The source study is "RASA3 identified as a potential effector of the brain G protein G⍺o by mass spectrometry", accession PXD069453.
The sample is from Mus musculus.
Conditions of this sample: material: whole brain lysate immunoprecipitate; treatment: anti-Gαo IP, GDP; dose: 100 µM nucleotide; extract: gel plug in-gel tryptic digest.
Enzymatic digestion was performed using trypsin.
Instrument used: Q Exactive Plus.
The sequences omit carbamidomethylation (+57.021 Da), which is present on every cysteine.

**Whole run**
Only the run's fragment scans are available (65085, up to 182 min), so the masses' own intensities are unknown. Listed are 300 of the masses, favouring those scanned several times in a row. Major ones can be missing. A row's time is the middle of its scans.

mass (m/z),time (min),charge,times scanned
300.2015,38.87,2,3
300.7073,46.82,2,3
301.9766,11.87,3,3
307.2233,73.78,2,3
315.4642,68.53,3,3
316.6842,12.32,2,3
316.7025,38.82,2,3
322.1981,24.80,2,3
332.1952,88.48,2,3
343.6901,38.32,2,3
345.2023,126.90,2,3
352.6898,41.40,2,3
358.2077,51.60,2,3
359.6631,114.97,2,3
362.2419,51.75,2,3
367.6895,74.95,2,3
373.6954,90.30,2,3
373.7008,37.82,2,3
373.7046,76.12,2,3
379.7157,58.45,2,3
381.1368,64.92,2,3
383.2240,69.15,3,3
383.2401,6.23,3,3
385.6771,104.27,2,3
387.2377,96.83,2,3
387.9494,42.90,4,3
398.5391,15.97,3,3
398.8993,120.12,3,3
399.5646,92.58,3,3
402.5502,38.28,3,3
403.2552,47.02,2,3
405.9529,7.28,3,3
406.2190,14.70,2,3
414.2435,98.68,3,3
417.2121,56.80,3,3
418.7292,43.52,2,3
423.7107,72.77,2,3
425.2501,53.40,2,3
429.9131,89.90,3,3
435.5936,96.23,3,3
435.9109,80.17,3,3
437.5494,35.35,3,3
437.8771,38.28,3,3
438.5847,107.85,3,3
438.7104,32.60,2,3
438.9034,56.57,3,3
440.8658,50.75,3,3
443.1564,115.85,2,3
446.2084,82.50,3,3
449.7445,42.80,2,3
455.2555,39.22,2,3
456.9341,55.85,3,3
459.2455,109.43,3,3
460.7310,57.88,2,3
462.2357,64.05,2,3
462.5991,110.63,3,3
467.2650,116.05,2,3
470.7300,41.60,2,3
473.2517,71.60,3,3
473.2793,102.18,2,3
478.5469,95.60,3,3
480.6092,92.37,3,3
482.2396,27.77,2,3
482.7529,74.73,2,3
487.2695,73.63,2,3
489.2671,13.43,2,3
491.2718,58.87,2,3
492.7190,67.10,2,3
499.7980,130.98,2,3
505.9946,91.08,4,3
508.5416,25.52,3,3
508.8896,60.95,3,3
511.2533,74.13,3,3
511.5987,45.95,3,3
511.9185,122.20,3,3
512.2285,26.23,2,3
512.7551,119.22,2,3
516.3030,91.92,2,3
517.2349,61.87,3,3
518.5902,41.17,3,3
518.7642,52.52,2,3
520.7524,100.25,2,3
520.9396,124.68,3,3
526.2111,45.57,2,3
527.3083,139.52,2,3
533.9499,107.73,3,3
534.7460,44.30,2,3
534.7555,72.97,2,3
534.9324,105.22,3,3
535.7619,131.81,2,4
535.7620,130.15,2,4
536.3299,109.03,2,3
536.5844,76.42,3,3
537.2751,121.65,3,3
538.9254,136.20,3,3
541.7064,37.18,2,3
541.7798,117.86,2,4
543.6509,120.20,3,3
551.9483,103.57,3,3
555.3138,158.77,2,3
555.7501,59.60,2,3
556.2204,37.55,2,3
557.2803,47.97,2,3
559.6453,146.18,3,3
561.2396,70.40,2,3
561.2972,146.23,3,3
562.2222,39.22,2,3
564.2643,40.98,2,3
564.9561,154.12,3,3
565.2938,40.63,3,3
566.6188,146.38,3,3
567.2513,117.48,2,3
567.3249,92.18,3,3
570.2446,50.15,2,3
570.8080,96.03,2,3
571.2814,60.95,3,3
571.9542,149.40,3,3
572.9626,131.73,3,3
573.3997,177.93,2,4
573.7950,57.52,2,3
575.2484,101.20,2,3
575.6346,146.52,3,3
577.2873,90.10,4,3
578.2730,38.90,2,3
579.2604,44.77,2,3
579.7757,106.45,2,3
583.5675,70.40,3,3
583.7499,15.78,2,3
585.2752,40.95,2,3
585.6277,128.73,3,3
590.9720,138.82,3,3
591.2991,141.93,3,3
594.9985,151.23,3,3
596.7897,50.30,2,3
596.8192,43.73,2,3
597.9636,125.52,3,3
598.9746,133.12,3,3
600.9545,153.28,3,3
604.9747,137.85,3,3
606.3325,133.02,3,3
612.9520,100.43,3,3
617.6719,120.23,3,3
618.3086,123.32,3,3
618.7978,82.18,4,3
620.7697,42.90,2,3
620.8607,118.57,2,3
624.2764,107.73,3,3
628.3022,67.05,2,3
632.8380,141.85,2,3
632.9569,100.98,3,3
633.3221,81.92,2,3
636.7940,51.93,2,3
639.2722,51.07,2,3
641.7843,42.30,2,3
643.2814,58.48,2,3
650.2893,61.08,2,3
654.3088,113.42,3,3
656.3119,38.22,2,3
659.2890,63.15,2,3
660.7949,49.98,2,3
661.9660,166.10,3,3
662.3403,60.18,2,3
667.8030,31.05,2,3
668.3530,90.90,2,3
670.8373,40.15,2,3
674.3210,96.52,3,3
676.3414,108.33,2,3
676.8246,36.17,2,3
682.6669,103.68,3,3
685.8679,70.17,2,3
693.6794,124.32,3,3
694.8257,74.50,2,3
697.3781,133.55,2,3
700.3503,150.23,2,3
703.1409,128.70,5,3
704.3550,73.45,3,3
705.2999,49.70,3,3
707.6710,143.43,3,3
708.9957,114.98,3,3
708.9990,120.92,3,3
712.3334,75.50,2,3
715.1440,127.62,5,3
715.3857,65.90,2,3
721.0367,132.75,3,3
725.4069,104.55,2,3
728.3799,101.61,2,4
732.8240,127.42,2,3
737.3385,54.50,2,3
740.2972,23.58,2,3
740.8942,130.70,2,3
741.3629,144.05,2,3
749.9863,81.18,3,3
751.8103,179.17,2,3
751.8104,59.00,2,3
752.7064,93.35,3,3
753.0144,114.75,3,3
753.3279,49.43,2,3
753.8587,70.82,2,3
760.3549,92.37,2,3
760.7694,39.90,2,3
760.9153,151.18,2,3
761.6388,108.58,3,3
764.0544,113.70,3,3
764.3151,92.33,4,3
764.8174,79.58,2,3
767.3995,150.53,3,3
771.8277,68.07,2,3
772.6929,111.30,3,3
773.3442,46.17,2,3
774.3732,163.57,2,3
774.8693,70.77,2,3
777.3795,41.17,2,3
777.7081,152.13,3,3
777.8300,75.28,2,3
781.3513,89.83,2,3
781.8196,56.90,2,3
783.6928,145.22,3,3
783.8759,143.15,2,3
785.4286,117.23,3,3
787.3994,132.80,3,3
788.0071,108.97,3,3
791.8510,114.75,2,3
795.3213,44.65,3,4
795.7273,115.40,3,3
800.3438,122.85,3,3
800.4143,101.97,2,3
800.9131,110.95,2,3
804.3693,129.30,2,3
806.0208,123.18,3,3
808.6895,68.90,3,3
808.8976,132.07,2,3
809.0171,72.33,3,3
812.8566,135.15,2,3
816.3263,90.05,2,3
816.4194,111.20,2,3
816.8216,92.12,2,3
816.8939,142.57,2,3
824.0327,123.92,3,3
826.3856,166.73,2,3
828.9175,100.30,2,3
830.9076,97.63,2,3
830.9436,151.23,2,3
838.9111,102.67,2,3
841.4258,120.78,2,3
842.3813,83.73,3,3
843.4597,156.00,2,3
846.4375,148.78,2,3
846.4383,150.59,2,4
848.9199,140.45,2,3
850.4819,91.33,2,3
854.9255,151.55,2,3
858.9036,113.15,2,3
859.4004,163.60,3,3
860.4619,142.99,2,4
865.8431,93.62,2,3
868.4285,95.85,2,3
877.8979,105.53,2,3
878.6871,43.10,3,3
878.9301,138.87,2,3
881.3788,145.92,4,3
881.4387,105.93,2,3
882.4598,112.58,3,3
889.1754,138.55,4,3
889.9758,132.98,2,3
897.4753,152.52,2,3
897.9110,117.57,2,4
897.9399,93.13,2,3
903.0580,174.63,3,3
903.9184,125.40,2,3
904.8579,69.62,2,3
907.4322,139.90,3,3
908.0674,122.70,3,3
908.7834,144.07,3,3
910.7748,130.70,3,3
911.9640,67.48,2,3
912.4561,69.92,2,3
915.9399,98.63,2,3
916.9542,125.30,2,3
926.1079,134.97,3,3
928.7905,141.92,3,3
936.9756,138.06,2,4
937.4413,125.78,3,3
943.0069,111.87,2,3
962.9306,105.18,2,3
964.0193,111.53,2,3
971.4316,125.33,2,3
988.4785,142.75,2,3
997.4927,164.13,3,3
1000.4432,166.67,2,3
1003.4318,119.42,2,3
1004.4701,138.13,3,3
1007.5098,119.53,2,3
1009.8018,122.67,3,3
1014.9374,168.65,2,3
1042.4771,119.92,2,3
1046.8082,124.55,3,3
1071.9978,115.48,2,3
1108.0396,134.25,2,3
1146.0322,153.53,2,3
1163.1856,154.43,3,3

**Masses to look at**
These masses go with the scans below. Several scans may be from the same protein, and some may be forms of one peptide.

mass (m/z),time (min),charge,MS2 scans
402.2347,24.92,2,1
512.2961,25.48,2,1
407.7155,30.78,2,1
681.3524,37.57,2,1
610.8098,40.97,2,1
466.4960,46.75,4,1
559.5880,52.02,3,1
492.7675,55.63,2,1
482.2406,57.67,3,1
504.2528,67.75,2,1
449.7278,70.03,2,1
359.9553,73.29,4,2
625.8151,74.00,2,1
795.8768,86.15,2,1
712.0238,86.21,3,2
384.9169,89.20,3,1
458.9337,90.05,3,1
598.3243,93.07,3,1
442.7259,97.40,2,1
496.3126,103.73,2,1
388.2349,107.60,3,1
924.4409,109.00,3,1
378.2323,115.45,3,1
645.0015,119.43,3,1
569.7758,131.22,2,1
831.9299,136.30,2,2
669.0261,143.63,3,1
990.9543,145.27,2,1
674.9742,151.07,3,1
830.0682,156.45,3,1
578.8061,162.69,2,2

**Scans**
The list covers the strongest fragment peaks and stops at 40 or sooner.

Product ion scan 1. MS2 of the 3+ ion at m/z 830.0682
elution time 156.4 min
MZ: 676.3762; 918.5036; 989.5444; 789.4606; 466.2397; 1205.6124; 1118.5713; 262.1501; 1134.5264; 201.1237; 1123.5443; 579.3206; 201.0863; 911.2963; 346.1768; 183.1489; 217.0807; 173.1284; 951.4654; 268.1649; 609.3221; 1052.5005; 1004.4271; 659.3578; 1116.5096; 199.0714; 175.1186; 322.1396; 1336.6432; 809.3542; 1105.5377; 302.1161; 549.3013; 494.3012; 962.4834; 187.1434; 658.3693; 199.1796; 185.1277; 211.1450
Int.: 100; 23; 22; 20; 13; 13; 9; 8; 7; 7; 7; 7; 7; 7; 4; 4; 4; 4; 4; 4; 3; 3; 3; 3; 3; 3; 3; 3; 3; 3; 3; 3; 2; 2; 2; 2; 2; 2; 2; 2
Top hit: LSYASAESLETMSEAELPLGFSR
Conf.: confident, 99%
Peaks accounted for: a2 (173.1284), y1 (175.1186), int LP-CO (183.1489), int ES-H2O (199.0714), int AE (201.0863), b2 (201.1237), int LP (211.1450), int ES (217.0807), y2 (262.1501), int PLG (268.1649), int SYA (322.1396), b3-H2O (346.1768), y4 (466.2397), y5 (579.3206), y6-H2O (658.3693), y6 (676.3762), y7 (789.4606), y8 (918.5036), y9 (989.5444), y10 (1118.5713), b11-H2O (1134.5264), y11 (1205.6124), y12 (1336.6432)

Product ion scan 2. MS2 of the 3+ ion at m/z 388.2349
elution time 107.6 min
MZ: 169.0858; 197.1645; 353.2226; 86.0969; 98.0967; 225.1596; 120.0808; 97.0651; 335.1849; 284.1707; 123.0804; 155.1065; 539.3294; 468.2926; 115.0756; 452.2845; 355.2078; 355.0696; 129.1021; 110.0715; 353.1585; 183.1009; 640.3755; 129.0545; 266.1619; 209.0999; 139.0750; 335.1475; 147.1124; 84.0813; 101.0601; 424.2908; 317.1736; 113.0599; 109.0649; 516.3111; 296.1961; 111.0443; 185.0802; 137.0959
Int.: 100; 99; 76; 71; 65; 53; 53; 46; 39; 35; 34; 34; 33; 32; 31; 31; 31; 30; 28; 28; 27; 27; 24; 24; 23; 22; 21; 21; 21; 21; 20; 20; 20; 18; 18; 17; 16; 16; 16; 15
Top hit: [Delta:H(2)C(2)]-VVAGVATALAHK
Conf.: probable, 85%
Peaks accounted for: imm K-NH3 (84.0813), imm L/I (86.0969), a1 (98.0967), imm H (110.0715), y1-H2O (129.1021), y1 (147.1124), a2 (197.1645), b2 (225.1596), y2-H2O (266.1619), y2 (284.1707), b3 (296.1961), y3 (355.2078), a5 (424.2908), b5 (452.2845), y4 (468.2926), y5 (539.3294), y6 (640.3755)

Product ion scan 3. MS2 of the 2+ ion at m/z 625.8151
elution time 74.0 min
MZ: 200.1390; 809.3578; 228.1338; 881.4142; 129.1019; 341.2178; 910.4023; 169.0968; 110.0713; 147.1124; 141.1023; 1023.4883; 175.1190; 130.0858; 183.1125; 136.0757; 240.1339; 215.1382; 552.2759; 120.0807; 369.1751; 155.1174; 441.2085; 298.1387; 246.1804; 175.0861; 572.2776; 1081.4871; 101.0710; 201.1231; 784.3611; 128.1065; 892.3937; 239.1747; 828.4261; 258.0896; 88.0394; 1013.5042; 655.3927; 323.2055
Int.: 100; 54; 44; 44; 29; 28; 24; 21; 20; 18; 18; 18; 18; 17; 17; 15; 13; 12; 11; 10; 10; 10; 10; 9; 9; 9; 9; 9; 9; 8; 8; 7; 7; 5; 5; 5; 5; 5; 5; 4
Top hit: NLLTPCYNQK
Conf.: confident, 99%
Peaks accounted for: imm Q (101.0710), y1-H2O (129.1019), y1-NH3 (130.0858), imm Y (136.0757), y1 (147.1124), a2 (200.1390), int LT (215.1382), b2 (228.1338), int PC (258.0896), b3-H2O (323.2055), b3 (341.2178), y4 (552.2759), y6 (809.3578), y7-H2O (892.3937), y7 (910.4023), y8 (1023.4883)

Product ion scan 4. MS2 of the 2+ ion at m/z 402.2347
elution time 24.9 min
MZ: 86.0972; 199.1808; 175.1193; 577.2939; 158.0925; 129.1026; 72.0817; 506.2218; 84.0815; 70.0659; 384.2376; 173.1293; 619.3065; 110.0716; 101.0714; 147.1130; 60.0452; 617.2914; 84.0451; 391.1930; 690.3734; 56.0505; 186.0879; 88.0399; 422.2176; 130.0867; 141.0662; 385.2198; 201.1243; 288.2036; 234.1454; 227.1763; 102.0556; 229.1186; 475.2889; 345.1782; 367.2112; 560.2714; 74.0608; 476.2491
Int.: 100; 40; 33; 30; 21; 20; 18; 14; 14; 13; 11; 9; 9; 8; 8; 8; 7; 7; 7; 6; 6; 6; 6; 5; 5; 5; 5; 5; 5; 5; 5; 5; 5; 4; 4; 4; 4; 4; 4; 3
Top hit: LITNQSK
Conf.: confident, 98%
Peaks accounted for: imm S (60.0452), imm T (74.0608), imm Q-NH3 (84.0451), imm K-NH3 (84.0815), imm L/I (86.0972), imm Q (101.0714), y1-H2O (129.1026), y1-NH3 (130.0867), y1 (147.1130), a2 (199.1808), b2 (227.1763), y2 (234.1454), y3-NH3 (345.1782), y4 (476.2491), y5-NH3 (560.2714), y5 (577.2939), y6 (690.3734)

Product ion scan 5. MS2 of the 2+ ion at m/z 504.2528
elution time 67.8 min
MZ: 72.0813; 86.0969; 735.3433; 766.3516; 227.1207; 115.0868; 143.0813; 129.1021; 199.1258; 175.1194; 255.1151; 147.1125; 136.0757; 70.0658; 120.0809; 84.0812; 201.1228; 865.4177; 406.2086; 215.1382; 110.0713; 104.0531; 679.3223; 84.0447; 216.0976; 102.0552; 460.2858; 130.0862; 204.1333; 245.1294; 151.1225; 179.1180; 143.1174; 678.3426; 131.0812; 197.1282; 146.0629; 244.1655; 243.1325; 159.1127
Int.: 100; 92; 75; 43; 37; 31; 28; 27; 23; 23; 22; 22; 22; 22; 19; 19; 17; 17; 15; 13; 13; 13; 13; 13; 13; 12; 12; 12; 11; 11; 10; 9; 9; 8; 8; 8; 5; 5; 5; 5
Top hit: AAVSCLW[Oxidation]GK
Conf.: probable, 90%
Peaks accounted for: imm V (72.0813), imm K-NH3 (84.0812), imm L/I (86.0969), a2 (115.0868), y1-H2O (129.1021), y1-NH3 (130.0862), b2 (143.0813), y1 (147.1125), y2 (204.1333), y3 (406.2086), y5 (679.3223), y6 (766.3516), y7 (865.4177)

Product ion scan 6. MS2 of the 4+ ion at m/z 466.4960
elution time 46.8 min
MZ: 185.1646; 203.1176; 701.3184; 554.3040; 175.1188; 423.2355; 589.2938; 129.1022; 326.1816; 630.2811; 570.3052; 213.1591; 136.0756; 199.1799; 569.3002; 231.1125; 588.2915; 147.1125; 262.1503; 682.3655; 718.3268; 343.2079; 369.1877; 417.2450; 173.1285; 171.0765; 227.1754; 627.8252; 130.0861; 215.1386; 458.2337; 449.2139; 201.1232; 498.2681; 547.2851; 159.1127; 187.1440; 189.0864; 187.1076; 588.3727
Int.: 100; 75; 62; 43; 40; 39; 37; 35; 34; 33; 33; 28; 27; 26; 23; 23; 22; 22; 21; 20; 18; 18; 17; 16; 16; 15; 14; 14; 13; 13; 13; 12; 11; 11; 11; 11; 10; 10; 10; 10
Top hit: VISTAHSLEDKQHLER
Conf.: probable, 90%
Peaks accounted for: y1 (175.1188), a2 (185.1646), b2 (213.1591), y3 (417.2450), y4 (554.3040), y10^2 (627.8252), y5 (682.3655)

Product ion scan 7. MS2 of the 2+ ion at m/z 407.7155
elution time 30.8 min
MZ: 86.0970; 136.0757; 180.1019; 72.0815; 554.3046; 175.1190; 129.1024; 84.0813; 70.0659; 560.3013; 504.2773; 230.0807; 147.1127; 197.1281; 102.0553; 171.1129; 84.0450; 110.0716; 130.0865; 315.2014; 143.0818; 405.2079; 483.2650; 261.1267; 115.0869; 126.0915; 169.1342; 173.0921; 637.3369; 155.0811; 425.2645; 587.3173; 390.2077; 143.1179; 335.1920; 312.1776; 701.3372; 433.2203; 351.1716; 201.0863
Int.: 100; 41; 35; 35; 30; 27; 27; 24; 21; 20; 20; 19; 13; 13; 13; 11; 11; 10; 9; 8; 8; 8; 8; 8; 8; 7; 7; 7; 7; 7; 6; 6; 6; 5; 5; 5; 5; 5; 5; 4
Top hit: IM[Oxidation]APPGGR
Conf.: confident, 98%
Peaks accounted for: imm P (70.0659), imm L/I (86.0970), y1 (175.1190), b2-CH4SO (197.1281), b2 (261.1267), y7^2 (351.1716), y5 (483.2650), y6 (554.3046), y7-CH4SO (637.3369), y7 (701.3372)

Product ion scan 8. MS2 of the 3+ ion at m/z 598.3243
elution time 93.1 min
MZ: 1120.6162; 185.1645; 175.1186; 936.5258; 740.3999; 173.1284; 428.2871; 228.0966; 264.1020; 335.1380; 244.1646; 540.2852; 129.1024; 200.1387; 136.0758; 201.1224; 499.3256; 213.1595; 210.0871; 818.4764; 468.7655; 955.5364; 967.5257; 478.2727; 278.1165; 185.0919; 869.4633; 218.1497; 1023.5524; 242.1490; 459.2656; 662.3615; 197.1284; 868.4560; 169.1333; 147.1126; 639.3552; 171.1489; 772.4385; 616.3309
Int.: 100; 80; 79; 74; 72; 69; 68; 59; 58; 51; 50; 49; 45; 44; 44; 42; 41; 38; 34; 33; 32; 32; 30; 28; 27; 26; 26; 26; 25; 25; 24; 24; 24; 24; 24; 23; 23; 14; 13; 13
Top hit: GSTVSLQPSPVTVHIDR
Conf.: confident, 99%
Peaks accounted for: y1 (175.1186), b3-H2O (228.0966), y8^2 (468.7655), y4 (540.2852), y11-NH3^2 (616.3309), y5 (639.3552), y6 (740.3999), y16^2 (868.4560), y8 (936.5258), y9 (1023.5524), y10 (1120.6162)

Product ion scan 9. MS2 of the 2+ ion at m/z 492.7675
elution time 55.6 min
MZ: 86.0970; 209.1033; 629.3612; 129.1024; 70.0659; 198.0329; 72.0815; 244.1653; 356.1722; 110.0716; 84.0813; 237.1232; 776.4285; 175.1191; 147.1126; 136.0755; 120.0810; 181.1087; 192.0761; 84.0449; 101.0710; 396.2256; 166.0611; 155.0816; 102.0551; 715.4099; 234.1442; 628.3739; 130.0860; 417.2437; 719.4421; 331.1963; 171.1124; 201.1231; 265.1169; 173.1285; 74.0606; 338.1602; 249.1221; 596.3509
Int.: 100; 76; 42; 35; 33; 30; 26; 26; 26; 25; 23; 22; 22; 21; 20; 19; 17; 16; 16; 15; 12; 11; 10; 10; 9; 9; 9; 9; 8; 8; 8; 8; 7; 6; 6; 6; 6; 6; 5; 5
Top hit: AHFPGLQSK
Conf.: confident, 99%
Peaks accounted for: imm P (70.0659), imm Q-NH3 (84.0449), imm K-NH3 (84.0813), imm L/I (86.0970), imm Q (101.0710), imm H (110.0716), imm F (120.0810), y1-H2O (129.1024), y1-NH3 (130.0860), y1 (147.1126), int PG (155.0816), int GL (171.1124), a2 (181.1087), b2 (209.1033), y2 (234.1442), b3-H2O (338.1602), b3 (356.1722), int PGLQ (396.2256), y6 (629.3612), y7 (776.4285)

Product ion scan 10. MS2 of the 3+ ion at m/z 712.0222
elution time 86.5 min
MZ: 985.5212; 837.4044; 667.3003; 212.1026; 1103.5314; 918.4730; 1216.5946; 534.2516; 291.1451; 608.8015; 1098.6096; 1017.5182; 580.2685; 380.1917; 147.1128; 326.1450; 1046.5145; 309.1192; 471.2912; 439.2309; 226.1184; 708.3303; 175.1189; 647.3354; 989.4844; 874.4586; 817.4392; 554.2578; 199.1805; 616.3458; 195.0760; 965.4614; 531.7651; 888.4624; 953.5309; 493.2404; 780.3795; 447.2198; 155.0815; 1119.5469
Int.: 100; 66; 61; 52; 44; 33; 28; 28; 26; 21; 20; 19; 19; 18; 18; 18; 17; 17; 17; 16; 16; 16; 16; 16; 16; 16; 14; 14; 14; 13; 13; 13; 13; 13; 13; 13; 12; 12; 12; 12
Top hit: STGGPPGPGPLPGPQGLSSSSGSR
Conf.: confident, 99%
Peaks accounted for: y1 (175.1189), int GGP (212.1026), int PGPQ (380.1917), y5 (493.2404), y11^2 (531.7651), b7 (554.2578), y6 (580.2685), y13^2 (608.8015), y7 (667.3003), b9 (708.3303), y8 (780.3795), y9 (837.4044), b11 (918.4730), y10 (965.4614), y12 (1119.5469), y13 (1216.5946)

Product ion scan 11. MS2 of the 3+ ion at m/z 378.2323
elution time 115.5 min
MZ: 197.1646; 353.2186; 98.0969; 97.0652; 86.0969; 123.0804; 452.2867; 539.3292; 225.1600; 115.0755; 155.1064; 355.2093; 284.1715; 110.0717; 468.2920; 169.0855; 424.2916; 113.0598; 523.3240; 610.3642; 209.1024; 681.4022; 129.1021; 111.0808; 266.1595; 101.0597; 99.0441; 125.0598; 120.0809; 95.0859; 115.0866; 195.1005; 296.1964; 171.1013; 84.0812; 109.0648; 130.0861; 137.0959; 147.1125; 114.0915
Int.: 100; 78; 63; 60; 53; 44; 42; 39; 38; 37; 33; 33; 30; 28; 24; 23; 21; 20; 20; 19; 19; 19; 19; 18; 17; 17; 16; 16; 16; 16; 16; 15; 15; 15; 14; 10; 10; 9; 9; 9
Top hit: [Delta:H(2)C(2)]-VVAGVAAALAHK
Conf.: probable, 90%
Peaks accounted for: imm K-NH3 (84.0812), imm L/I (86.0969), a1 (98.0969), imm H (110.0717), y1-H2O (129.1021), y1-NH3 (130.0861), y1 (147.1125), a2 (197.1646), int AH (209.1024), b2 (225.1600), y2-H2O (266.1595), y2 (284.1715), b3 (296.1964), b4 (353.2186), y3 (355.2093), a5 (424.2916), b5 (452.2867), y4 (468.2920), b6 (523.3240), y5 (539.3292), y6 (610.3642), y7 (681.4022)

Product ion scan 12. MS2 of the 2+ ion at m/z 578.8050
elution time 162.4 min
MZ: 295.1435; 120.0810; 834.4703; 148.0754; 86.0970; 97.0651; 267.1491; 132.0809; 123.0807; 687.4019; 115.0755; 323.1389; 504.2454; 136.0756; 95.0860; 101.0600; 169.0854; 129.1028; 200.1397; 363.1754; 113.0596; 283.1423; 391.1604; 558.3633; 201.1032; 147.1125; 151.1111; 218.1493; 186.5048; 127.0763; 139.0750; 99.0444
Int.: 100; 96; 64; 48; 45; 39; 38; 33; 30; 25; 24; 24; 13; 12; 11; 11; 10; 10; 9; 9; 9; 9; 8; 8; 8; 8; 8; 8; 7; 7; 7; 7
Top hit: no peptide assigned

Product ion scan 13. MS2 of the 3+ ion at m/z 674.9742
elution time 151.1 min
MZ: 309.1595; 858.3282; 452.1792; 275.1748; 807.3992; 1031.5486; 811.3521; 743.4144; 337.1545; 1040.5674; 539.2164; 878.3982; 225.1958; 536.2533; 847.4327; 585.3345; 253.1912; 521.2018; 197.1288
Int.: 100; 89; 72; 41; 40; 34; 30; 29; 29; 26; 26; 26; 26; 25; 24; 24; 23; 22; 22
Top hit: [Delta:H(2)C(2)]-YFDSFGDLSSASAIM[Oxidation]GNAK
Conf.: possible, 40%
Peaks accounted for: a2 (309.1595), b2 (337.1545), b3 (452.1792), b4-H2O (521.2018), y5 (536.2533), b4 (539.2164), y6-CH4SO (585.3345), y8 (807.3992), b7 (858.3282)

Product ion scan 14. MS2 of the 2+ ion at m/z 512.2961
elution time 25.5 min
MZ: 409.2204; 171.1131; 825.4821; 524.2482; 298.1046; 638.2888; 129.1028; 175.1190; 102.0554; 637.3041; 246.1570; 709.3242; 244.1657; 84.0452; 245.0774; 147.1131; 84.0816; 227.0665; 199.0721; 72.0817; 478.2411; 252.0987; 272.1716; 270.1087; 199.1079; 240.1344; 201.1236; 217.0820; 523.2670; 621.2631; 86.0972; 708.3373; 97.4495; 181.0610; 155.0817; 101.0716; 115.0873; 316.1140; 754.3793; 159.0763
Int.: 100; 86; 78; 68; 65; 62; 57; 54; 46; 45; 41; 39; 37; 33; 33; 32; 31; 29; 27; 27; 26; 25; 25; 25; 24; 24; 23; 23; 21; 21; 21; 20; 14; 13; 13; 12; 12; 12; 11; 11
Top hit: TPPKSPATPK
Conf.: probable, 90%
Peaks accounted for: imm K-NH3 (84.0816), y1-H2O (129.1028), y1 (147.1131), a2 (171.1131), b2 (199.1079), y2 (244.1657), y8 (825.4821)

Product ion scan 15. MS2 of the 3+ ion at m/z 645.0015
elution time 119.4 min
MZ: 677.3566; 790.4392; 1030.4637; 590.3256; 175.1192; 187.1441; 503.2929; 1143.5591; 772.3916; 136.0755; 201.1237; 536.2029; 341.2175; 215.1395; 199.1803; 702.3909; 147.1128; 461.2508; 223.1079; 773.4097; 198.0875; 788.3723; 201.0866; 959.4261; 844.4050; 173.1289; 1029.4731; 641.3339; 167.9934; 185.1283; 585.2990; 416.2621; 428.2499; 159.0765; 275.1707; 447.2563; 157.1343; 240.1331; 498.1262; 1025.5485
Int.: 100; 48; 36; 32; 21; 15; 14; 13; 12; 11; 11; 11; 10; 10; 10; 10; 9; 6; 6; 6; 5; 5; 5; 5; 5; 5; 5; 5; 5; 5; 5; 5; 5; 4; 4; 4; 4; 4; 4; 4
Top hit: GSAEEEKIDAILSSSQIR
Conf.: confident, 99%
Peaks accounted for: int AI-CO (157.1343), int SA (159.0765), int LS-CO (173.1289), y1 (175.1192), int AI (185.1283), b3-H2O (198.0875), int AE (201.0866), int LS (201.1237), y3 (416.2621), int KIDA (428.2499), y4 (503.2929), y5 (590.3256), y6 (677.3566), y7-NH3 (773.4097), y7 (790.4392), b8 (844.4050), b9 (959.4261), b10 (1030.4637), b11 (1143.5591)

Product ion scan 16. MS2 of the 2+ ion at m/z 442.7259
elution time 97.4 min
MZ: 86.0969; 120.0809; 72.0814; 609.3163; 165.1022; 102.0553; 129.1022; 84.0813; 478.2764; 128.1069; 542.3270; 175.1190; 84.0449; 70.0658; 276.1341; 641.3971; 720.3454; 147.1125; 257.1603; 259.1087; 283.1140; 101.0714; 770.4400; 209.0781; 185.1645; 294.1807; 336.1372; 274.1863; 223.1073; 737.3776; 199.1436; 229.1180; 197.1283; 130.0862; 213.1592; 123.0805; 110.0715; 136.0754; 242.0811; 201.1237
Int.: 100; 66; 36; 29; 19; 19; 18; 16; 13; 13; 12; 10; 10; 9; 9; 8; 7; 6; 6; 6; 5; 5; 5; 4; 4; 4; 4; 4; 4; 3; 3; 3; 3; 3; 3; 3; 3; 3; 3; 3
Top hit: FQMGFVR
Conf.: confident, 99%
Peaks accounted for: imm V (72.0814), imm Q-NH3 (84.0449), imm Q (101.0714), imm F (120.0809), y1 (175.1190), y2-NH3 (257.1603), b2-NH3 (259.1087), y2 (274.1863), b2 (276.1341), int MGF (336.1372), y4 (478.2764), y5 (609.3163), y6-NH3 (720.3454), y6 (737.3776)

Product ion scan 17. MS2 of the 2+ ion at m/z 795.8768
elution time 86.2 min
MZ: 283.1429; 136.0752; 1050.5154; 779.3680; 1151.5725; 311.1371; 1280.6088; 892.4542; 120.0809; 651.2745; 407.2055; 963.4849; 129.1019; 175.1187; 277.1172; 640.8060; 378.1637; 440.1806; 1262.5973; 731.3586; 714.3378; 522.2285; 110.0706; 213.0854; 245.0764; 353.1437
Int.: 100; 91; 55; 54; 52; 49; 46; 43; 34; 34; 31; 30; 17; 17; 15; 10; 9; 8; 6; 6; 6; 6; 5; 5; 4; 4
Top hit: YFETSALKEDMTR
Conf.: confident, 99%
Peaks accounted for: imm F (120.0809), imm Y (136.0752), y1 (175.1187), int ED (245.0764), int FE (277.1172), a2 (283.1429), b2 (311.1371), int FET (378.1637), y3 (407.2055), b3 (440.1806), y4 (522.2285), y11^2 (640.8060), y5 (651.2745), y12^2 (714.3378), y6 (779.3680), y7 (892.4542), y8 (963.4849), y9 (1050.5154), y10 (1151.5725), y11-H2O (1262.5973), y11 (1280.6088)

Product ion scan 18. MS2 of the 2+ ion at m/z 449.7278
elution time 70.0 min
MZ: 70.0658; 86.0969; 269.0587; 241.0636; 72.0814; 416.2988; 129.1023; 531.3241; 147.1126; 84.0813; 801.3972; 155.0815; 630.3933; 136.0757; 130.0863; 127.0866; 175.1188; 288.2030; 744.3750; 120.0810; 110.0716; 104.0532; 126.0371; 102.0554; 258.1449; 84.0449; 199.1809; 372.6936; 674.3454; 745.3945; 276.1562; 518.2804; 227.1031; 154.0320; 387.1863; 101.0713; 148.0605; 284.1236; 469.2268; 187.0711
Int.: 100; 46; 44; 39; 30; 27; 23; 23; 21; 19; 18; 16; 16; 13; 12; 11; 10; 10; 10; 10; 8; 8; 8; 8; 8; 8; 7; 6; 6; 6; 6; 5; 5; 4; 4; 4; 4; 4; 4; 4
Top hit: PGPELEEK
Conf.: confident, 99%
Peaks accounted for: imm P (70.0658), imm E-H2O (84.0449), imm K-NH3 (84.0813), imm L/I (86.0969), imm E (102.0554), a2 (127.0866), y1-H2O (129.1023), y1-NH3 (130.0863), y1 (147.1126), b2 (155.0815), int PE (227.1031), y2-H2O (258.1449), y2 (276.1562), int GPE (284.1236), y6^2 (372.6936), y3-H2O (387.1863), int PELE (469.2268), y4 (518.2804), y6 (744.3750), y7 (801.3972)

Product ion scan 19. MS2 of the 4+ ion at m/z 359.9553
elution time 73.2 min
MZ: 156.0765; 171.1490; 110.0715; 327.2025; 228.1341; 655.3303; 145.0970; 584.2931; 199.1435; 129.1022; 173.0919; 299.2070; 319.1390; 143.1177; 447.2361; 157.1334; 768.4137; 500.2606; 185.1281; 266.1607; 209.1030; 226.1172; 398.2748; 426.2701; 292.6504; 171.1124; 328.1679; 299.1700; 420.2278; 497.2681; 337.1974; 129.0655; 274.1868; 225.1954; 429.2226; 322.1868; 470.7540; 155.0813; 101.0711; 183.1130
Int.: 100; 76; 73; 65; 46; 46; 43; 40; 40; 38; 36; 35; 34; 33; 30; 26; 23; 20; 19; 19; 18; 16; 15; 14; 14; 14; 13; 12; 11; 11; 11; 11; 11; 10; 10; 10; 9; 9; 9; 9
Top hit: VVAGVATALAHKYH
Conf.: confident, 99%
Peaks accounted for: int AG-CO (101.0711), imm H (110.0715), int AG (129.0655), int VA-CO (143.1177), int AT-CO (145.0970), int AT-H2O (155.0813), y1 (156.0765), int AL-CO (157.1334), int VA (171.1124), a2 (171.1490), int AT (173.0919), int AL (185.1281), b2 (199.1435), int AH (209.1030), int VAG (228.1341), int HK (266.1607), y4^2 (292.6504), int AGVA (299.1700), a4 (299.2070), y2 (319.1390), int LAH (322.1868), b4 (327.2025), y5^2 (328.1679), int AHK (337.1974), a5 (398.2748), y7^2 (420.2278), b5 (426.2701), y3-H2O (429.2226), y3 (447.2361), y8^2 (470.7540), y9-H2O^2 (497.2681), int AHKY (500.2606), y4 (584.2931), y5 (655.3303), y6 (768.4137)

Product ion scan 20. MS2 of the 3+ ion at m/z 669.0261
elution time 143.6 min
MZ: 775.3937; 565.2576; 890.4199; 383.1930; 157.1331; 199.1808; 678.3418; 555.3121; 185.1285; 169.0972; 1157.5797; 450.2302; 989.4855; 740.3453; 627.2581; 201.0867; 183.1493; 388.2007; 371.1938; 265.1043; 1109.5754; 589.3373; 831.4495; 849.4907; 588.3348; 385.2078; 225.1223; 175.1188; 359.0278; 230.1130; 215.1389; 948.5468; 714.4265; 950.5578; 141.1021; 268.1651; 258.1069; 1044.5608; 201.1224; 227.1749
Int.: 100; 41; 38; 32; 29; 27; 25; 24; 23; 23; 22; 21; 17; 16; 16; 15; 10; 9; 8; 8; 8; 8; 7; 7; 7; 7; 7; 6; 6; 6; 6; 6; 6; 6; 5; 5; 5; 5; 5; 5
Top hit: none found

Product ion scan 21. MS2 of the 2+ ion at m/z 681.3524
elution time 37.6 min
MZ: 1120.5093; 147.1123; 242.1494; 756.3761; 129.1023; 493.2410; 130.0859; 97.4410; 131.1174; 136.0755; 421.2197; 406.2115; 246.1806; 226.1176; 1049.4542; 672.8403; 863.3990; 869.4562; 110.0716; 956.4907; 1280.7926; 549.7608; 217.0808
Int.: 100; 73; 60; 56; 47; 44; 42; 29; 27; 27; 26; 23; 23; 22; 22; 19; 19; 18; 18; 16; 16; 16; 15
Top hit: YTRPTHLSCVK
Conf.: confident, 99%
Peaks accounted for: imm H (110.0716), y1-H2O (129.1023), y1-NH3 (130.0859), imm Y (136.0755), y1 (147.1123), y2 (246.1806), y3 (406.2115), b3 (421.2197), y4 (493.2410), b9-H2O^2 (549.7608), precursor-NH3^2 (672.8403), b6 (756.3761), b7 (869.4562), b8 (956.4907)

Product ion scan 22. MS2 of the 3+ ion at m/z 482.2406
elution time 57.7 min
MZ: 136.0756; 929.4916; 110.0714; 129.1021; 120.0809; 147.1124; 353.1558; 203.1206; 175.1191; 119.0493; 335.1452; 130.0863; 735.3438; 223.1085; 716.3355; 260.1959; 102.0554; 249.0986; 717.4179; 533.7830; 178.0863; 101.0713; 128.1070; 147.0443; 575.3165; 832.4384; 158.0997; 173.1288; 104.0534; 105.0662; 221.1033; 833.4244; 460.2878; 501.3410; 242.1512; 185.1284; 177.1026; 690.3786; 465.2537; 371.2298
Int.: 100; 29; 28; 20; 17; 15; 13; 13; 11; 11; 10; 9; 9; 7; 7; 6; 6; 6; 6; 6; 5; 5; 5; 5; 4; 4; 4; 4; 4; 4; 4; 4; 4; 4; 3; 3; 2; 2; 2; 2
Top hit: YSQHPDSELQLK
Conf.: confident, 99%
Peaks accounted for: imm Q (101.0713), imm E (102.0554), imm H (110.0714), y1-H2O (129.1021), y1-NH3 (130.0863), imm Y (136.0756), y1 (147.1124), a2 (223.1085), int LQ (242.1512), y2 (260.1959), int SQH-H2O (335.1452), int SQH (353.1558), y3-NH3 (371.2298), y8^2 (465.2537), y4 (501.3410), y9^2 (533.7830), y6 (717.4179), y7 (832.4384), y8 (929.4916)

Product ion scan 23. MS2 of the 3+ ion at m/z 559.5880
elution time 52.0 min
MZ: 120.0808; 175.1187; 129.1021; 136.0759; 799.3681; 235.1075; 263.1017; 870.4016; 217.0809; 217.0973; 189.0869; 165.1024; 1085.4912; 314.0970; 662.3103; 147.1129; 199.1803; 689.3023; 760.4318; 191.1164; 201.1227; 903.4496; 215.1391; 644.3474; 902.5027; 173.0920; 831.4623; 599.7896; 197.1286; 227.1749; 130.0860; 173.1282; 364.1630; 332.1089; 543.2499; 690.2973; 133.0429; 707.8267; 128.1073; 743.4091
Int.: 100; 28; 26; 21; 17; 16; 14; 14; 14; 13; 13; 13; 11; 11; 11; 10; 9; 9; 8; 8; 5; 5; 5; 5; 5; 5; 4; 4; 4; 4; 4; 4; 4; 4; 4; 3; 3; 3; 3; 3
Top hit: FDSELSQAHEETQR
Conf.: confident, 99%
Peaks accounted for: imm F (120.0808), int LS-CO (173.1282), y1 (175.1187), int SE-CO (189.0869), int LS (201.1227), int SE (217.0809), a2 (235.1075), b2 (263.1017), int DSE-H2O (314.0970), int DSE (332.1089), y9^2 (543.2499), y10^2 (599.7896), y5 (662.3103), y12^2 (707.8267), y6 (799.3681), y7 (870.4016), y9 (1085.4912)

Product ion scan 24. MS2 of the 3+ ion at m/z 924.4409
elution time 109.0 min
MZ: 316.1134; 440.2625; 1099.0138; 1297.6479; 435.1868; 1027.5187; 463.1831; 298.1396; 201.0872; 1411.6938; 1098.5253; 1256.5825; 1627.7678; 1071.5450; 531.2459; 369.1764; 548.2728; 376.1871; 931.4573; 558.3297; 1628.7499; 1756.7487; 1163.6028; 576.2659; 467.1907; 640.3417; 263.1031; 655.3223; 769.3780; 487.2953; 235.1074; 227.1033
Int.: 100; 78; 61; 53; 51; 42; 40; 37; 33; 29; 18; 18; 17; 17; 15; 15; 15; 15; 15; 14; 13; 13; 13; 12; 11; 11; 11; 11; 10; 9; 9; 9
Top hit: AEDFLPEAASLSENPESSKEEAPPAR
Conf.: probable, 90%
Peaks accounted for: b2 (201.0872), int PE (227.1033), int DF-CO (235.1074), int DF (263.1031), int PEA (298.1396), b3 (316.1134), int PEAA (369.1764), y7-H2O^2 (376.1871), a4 (435.1868), y4 (440.2625), b4 (463.1831), a5 (548.2728), b5 (576.2659), y6 (640.3417), y7 (769.3780), y10 (1071.5450), y21^2 (1098.5253), y12 (1297.6479), y13 (1411.6938), y15 (1627.7678)

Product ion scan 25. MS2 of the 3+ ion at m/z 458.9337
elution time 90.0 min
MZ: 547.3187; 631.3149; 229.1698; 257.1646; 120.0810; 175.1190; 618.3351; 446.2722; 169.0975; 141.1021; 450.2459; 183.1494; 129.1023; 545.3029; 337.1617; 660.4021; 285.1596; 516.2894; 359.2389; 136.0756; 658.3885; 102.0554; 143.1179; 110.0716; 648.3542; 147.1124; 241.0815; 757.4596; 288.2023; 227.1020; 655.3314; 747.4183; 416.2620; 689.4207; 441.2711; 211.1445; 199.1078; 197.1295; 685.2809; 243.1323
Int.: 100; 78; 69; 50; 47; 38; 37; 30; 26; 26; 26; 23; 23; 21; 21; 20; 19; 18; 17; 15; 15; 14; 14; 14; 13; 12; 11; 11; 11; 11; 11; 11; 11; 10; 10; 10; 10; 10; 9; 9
Top hit: AQHLPAPITSALR
Conf.: confident, 99%
Peaks accounted for: imm H (110.0716), y1 (175.1190), y2 (288.2023), b3 (337.1617), y3 (359.2389), y4 (446.2722), b4 (450.2459), y5 (547.3187), b6 (618.3351), y6 (660.4021), y7 (757.4596)

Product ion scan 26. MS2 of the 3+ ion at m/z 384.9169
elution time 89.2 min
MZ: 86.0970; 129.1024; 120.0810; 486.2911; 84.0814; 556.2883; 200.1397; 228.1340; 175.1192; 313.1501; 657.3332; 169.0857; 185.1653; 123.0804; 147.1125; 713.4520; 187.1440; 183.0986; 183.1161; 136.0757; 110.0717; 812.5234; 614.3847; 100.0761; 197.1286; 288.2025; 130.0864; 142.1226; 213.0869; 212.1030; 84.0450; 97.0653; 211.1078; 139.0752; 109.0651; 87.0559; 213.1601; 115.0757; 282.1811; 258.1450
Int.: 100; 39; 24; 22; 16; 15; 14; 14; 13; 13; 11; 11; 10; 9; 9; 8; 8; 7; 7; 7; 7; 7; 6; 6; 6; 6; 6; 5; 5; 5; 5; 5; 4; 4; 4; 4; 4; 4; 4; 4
Top hit: LNLVVKPLEK
Conf.: confident, 99%
Peaks accounted for: imm E-H2O (84.0450), imm K-NH3 (84.0814), imm L/I (86.0970), imm N (87.0559), y1-H2O (129.1024), y1-NH3 (130.0864), y1 (147.1125), int LV-CO (185.1653), a2 (200.1397), b2-NH3 (211.1078), int LV (213.1601), b2 (228.1340), y2-H2O (258.1450), y4 (486.2911), y5 (614.3847), y6 (713.4520), y7 (812.5234)

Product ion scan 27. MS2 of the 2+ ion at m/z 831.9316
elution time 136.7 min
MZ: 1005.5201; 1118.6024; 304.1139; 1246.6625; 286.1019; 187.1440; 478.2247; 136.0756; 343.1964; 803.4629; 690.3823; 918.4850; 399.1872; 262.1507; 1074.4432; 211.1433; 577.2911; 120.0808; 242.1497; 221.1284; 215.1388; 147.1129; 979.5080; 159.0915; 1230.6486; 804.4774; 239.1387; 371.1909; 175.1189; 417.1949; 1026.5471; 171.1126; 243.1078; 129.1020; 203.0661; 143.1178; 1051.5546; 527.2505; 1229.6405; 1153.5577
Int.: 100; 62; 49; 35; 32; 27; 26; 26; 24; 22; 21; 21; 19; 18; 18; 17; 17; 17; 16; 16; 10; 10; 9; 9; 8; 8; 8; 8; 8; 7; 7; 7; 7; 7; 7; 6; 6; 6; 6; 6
Top hit: SDTLQISDLLVSESR
Conf.: confident, 99%
Peaks accounted for: y1 (175.1189), int TL-CO (187.1440), b2 (203.0661), int TL (215.1388), int LQ (242.1497), y2 (262.1507), b3-H2O (286.1019), b3 (304.1139), int TLQ (343.1964), b4-H2O (399.1872), b4 (417.1949), y4 (478.2247), b5-H2O (527.2505), y5 (577.2911), y6 (690.3823), y7 (803.4629), y8 (918.4850), y9 (1005.5201), y10 (1118.6024), y11-NH3 (1229.6405), y11-NH3 isotope (1230.6486), y11 (1246.6625)

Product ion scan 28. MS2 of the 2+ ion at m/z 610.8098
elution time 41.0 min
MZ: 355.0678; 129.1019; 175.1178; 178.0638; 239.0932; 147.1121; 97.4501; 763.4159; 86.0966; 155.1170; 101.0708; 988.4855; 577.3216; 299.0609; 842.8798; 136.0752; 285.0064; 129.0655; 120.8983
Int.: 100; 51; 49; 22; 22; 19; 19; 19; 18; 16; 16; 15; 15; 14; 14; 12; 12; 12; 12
Top hit: not identified

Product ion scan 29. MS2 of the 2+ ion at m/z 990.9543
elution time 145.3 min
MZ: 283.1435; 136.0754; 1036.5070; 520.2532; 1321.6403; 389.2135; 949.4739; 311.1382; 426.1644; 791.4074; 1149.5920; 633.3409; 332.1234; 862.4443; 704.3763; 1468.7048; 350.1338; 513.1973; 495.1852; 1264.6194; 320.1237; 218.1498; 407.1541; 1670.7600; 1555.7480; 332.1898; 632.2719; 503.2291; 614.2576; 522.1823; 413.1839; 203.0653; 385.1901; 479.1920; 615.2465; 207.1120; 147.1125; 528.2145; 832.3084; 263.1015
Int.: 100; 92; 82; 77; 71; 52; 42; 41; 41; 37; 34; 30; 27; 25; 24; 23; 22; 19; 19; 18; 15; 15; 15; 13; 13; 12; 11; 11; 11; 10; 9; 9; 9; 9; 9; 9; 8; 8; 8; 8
Top hit: YFDSFGDLSSASAIMGNAK
Conf.: confident, 99%
Peaks accounted for: imm Y (136.0754), y1 (147.1125), int DS (203.0653), y2 (218.1498), int FD (263.1015), a2 (283.1435), b2 (311.1382), int FGD (320.1237), int FDS-H2O (332.1234), y3 (332.1898), int FDS (350.1338), y4 (389.2135), int DSFG (407.1541), b3 (426.1644), b4-H2O (495.1852), y5-NH3 (503.2291), b4 (513.1973), y5 (520.2532), y6 (633.3409), y7 (704.3763), y8 (791.4074), b7 (832.3084), y9 (862.4443), y10 (949.4739), y11 (1036.5070), y12 (1149.5920), y13 (1264.6194), y14 (1321.6403), y15 (1468.7048), y16 (1555.7480), y17 (1670.7600)

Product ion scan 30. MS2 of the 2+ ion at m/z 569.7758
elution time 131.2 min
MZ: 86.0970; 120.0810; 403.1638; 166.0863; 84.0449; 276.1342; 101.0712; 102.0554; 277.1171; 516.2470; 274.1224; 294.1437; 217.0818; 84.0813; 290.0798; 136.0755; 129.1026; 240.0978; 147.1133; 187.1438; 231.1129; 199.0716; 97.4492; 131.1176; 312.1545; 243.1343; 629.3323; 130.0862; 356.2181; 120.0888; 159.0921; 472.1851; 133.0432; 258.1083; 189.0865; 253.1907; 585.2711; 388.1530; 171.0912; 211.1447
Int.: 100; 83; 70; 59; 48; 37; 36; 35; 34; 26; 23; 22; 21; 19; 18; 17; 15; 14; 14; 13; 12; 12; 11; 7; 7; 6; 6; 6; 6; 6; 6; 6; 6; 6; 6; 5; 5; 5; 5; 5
Top hit: LCELLSEQF
Conf.: confident, 99%
Peaks accounted for: imm E-H2O (84.0449), imm L/I (86.0970), imm Q (101.0712), imm E (102.0554), imm F (120.0810), imm C(cam) (133.0432), y1 (166.0863), int SE-CO (189.0865), int SE-H2O (199.0716), int SE (217.0818), int EQ-H2O (240.0978), int EL (243.1343), int EQ (258.1083), b2 (274.1224), y2-H2O (276.1342), y2-NH3 (277.1171), int CE (290.0798), y2 (294.1437), int ELL (356.2181), b3 (403.1638), b4 (516.2470), b5 (629.3323)

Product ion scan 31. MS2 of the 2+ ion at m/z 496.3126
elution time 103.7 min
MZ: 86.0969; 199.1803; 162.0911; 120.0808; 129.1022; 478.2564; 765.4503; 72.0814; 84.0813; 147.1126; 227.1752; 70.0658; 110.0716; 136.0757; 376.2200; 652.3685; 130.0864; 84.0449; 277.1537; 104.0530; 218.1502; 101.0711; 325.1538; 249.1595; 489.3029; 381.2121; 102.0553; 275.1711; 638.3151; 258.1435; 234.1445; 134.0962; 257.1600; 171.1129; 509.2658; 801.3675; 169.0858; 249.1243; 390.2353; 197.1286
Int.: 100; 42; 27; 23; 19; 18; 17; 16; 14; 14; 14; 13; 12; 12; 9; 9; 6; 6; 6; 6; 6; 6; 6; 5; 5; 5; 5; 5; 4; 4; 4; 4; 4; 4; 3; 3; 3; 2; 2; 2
Top hit: LILYLTQK
Conf.: confident, 99%
Peaks accounted for: imm Q-NH3 (84.0449), imm K-NH3 (84.0813), imm L/I (86.0969), imm Q (101.0711), y1-H2O (129.1022), y1-NH3 (130.0864), imm Y (136.0757), y1 (147.1126), a2 (199.1803), b2 (227.1752), int LY-CO (249.1595), y2-H2O (257.1600), y2-NH3 (258.1435), y2 (275.1711), int LY (277.1537), y3 (376.2200), int ILY (390.2353), y4 (489.3029), y5 (652.3685), y6 (765.4503)

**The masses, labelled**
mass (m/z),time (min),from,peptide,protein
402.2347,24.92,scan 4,LITNQSK,Bltp3b
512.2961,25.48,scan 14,TPPKSPATPK,Map2
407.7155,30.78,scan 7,IM[Oxidation]APPGGR,Dpysl4
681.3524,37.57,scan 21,YTRPTHLSCVK,Map2
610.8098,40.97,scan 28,unassigned,-
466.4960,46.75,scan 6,VISTAHSLEDKQHLER,Cryzl1
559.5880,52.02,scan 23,FDSELSQAHEETQR,Myo18a
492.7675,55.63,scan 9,AHFPGLQSK,Srcin1
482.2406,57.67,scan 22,YSQHPDSELQLK,Slc22a23
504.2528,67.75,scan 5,AAVSCLW[Oxidation]GK,Hbb-b1 (or a close relative)
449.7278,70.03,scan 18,PGPELEEK,Srcin1
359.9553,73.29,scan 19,VVAGVATALAHKYH,Hbb-b1 (or a close relative)
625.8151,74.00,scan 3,NLLTPCYNQK,Hexb
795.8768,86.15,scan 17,YFETSALKEDMTR,Map2
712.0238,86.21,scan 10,STGGPPGPGPLPGPQGLSSSSGSR,Agap2
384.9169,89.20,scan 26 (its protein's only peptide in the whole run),LNLVVKPLEK,Ubl4a (rests on one peptide)
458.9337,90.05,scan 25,AQHLPAPITSALR,Atat1
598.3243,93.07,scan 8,GSTVSLQPSPVTVHIDR,Bltp3b
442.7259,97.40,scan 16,FQMGFVR,Arhgef9
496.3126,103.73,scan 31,LILYLTQK,Slc22a23
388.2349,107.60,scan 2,[Delta:H(2)C(2)]-VVAGVATALAHK,Hbb-b1 (or a close relative)
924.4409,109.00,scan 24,AEDFLPEAASLSENPESSKEEAPPAR,Bltp3b
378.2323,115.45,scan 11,[Delta:H(2)C(2)]-VVAGVAAALAHK,a variant or close relative of Hbb-b1
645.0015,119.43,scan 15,GSAEEEKIDAILSSSQIR,Vipas39
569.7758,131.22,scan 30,LCELLSEQF,Ap2a2
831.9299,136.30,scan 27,SDTLQISDLLVSESR,Map2
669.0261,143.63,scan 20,unassigned,-
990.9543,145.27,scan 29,YFDSFGDLSSASAIMGNAK,Hbb-b1 (or a close relative)
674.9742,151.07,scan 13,[Delta:H(2)C(2)]-YFDSFGDLSSASAIM[Oxidation]GNAK (only a guess),"Hbb-b1 (or a close relative), if the peptide is right"
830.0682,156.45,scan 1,LSYASAESLETMSEAELPLGFSR,Srcin1
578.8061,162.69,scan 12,unassigned,-

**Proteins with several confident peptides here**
- Scans 1, 9 and 18: 3 peptides of SRC kinase signaling inhibitor 1 (Srcin1, Q9QWI6). These scans cover residues 204-226, 822-829 and 845-853 of its 1250 residues.
- Scans 2, 5, 11, 19 and 29: 5 peptides of Hemoglobin subunit beta-1 (Hbb-b1, P02088) or of its close relatives. Scan 13 may belong here too.
- Scans 4, 8 and 24: 3 peptides of Bridge-like lipid transfer protein family member 3B (Bltp3b, A2RSJ4). These scans cover residues 209-215, 1048-1073 and 1328-1344 of its 1457 residues.
- Scans 14, 17, 21 and 27: 4 peptides of Microtubule-associated protein 2 (Map2, P20357). These scans cover residues 570-582, 1258-1272, 1498-1508 and 1650-1659 of its 1828 residues.
- Scans 22 and 31: 2 peptides of Solute carrier family 22 member 23 (Slc22a23, Q3UHH2). These scans cover residues 377-384 and 515-526 of its 689 residues.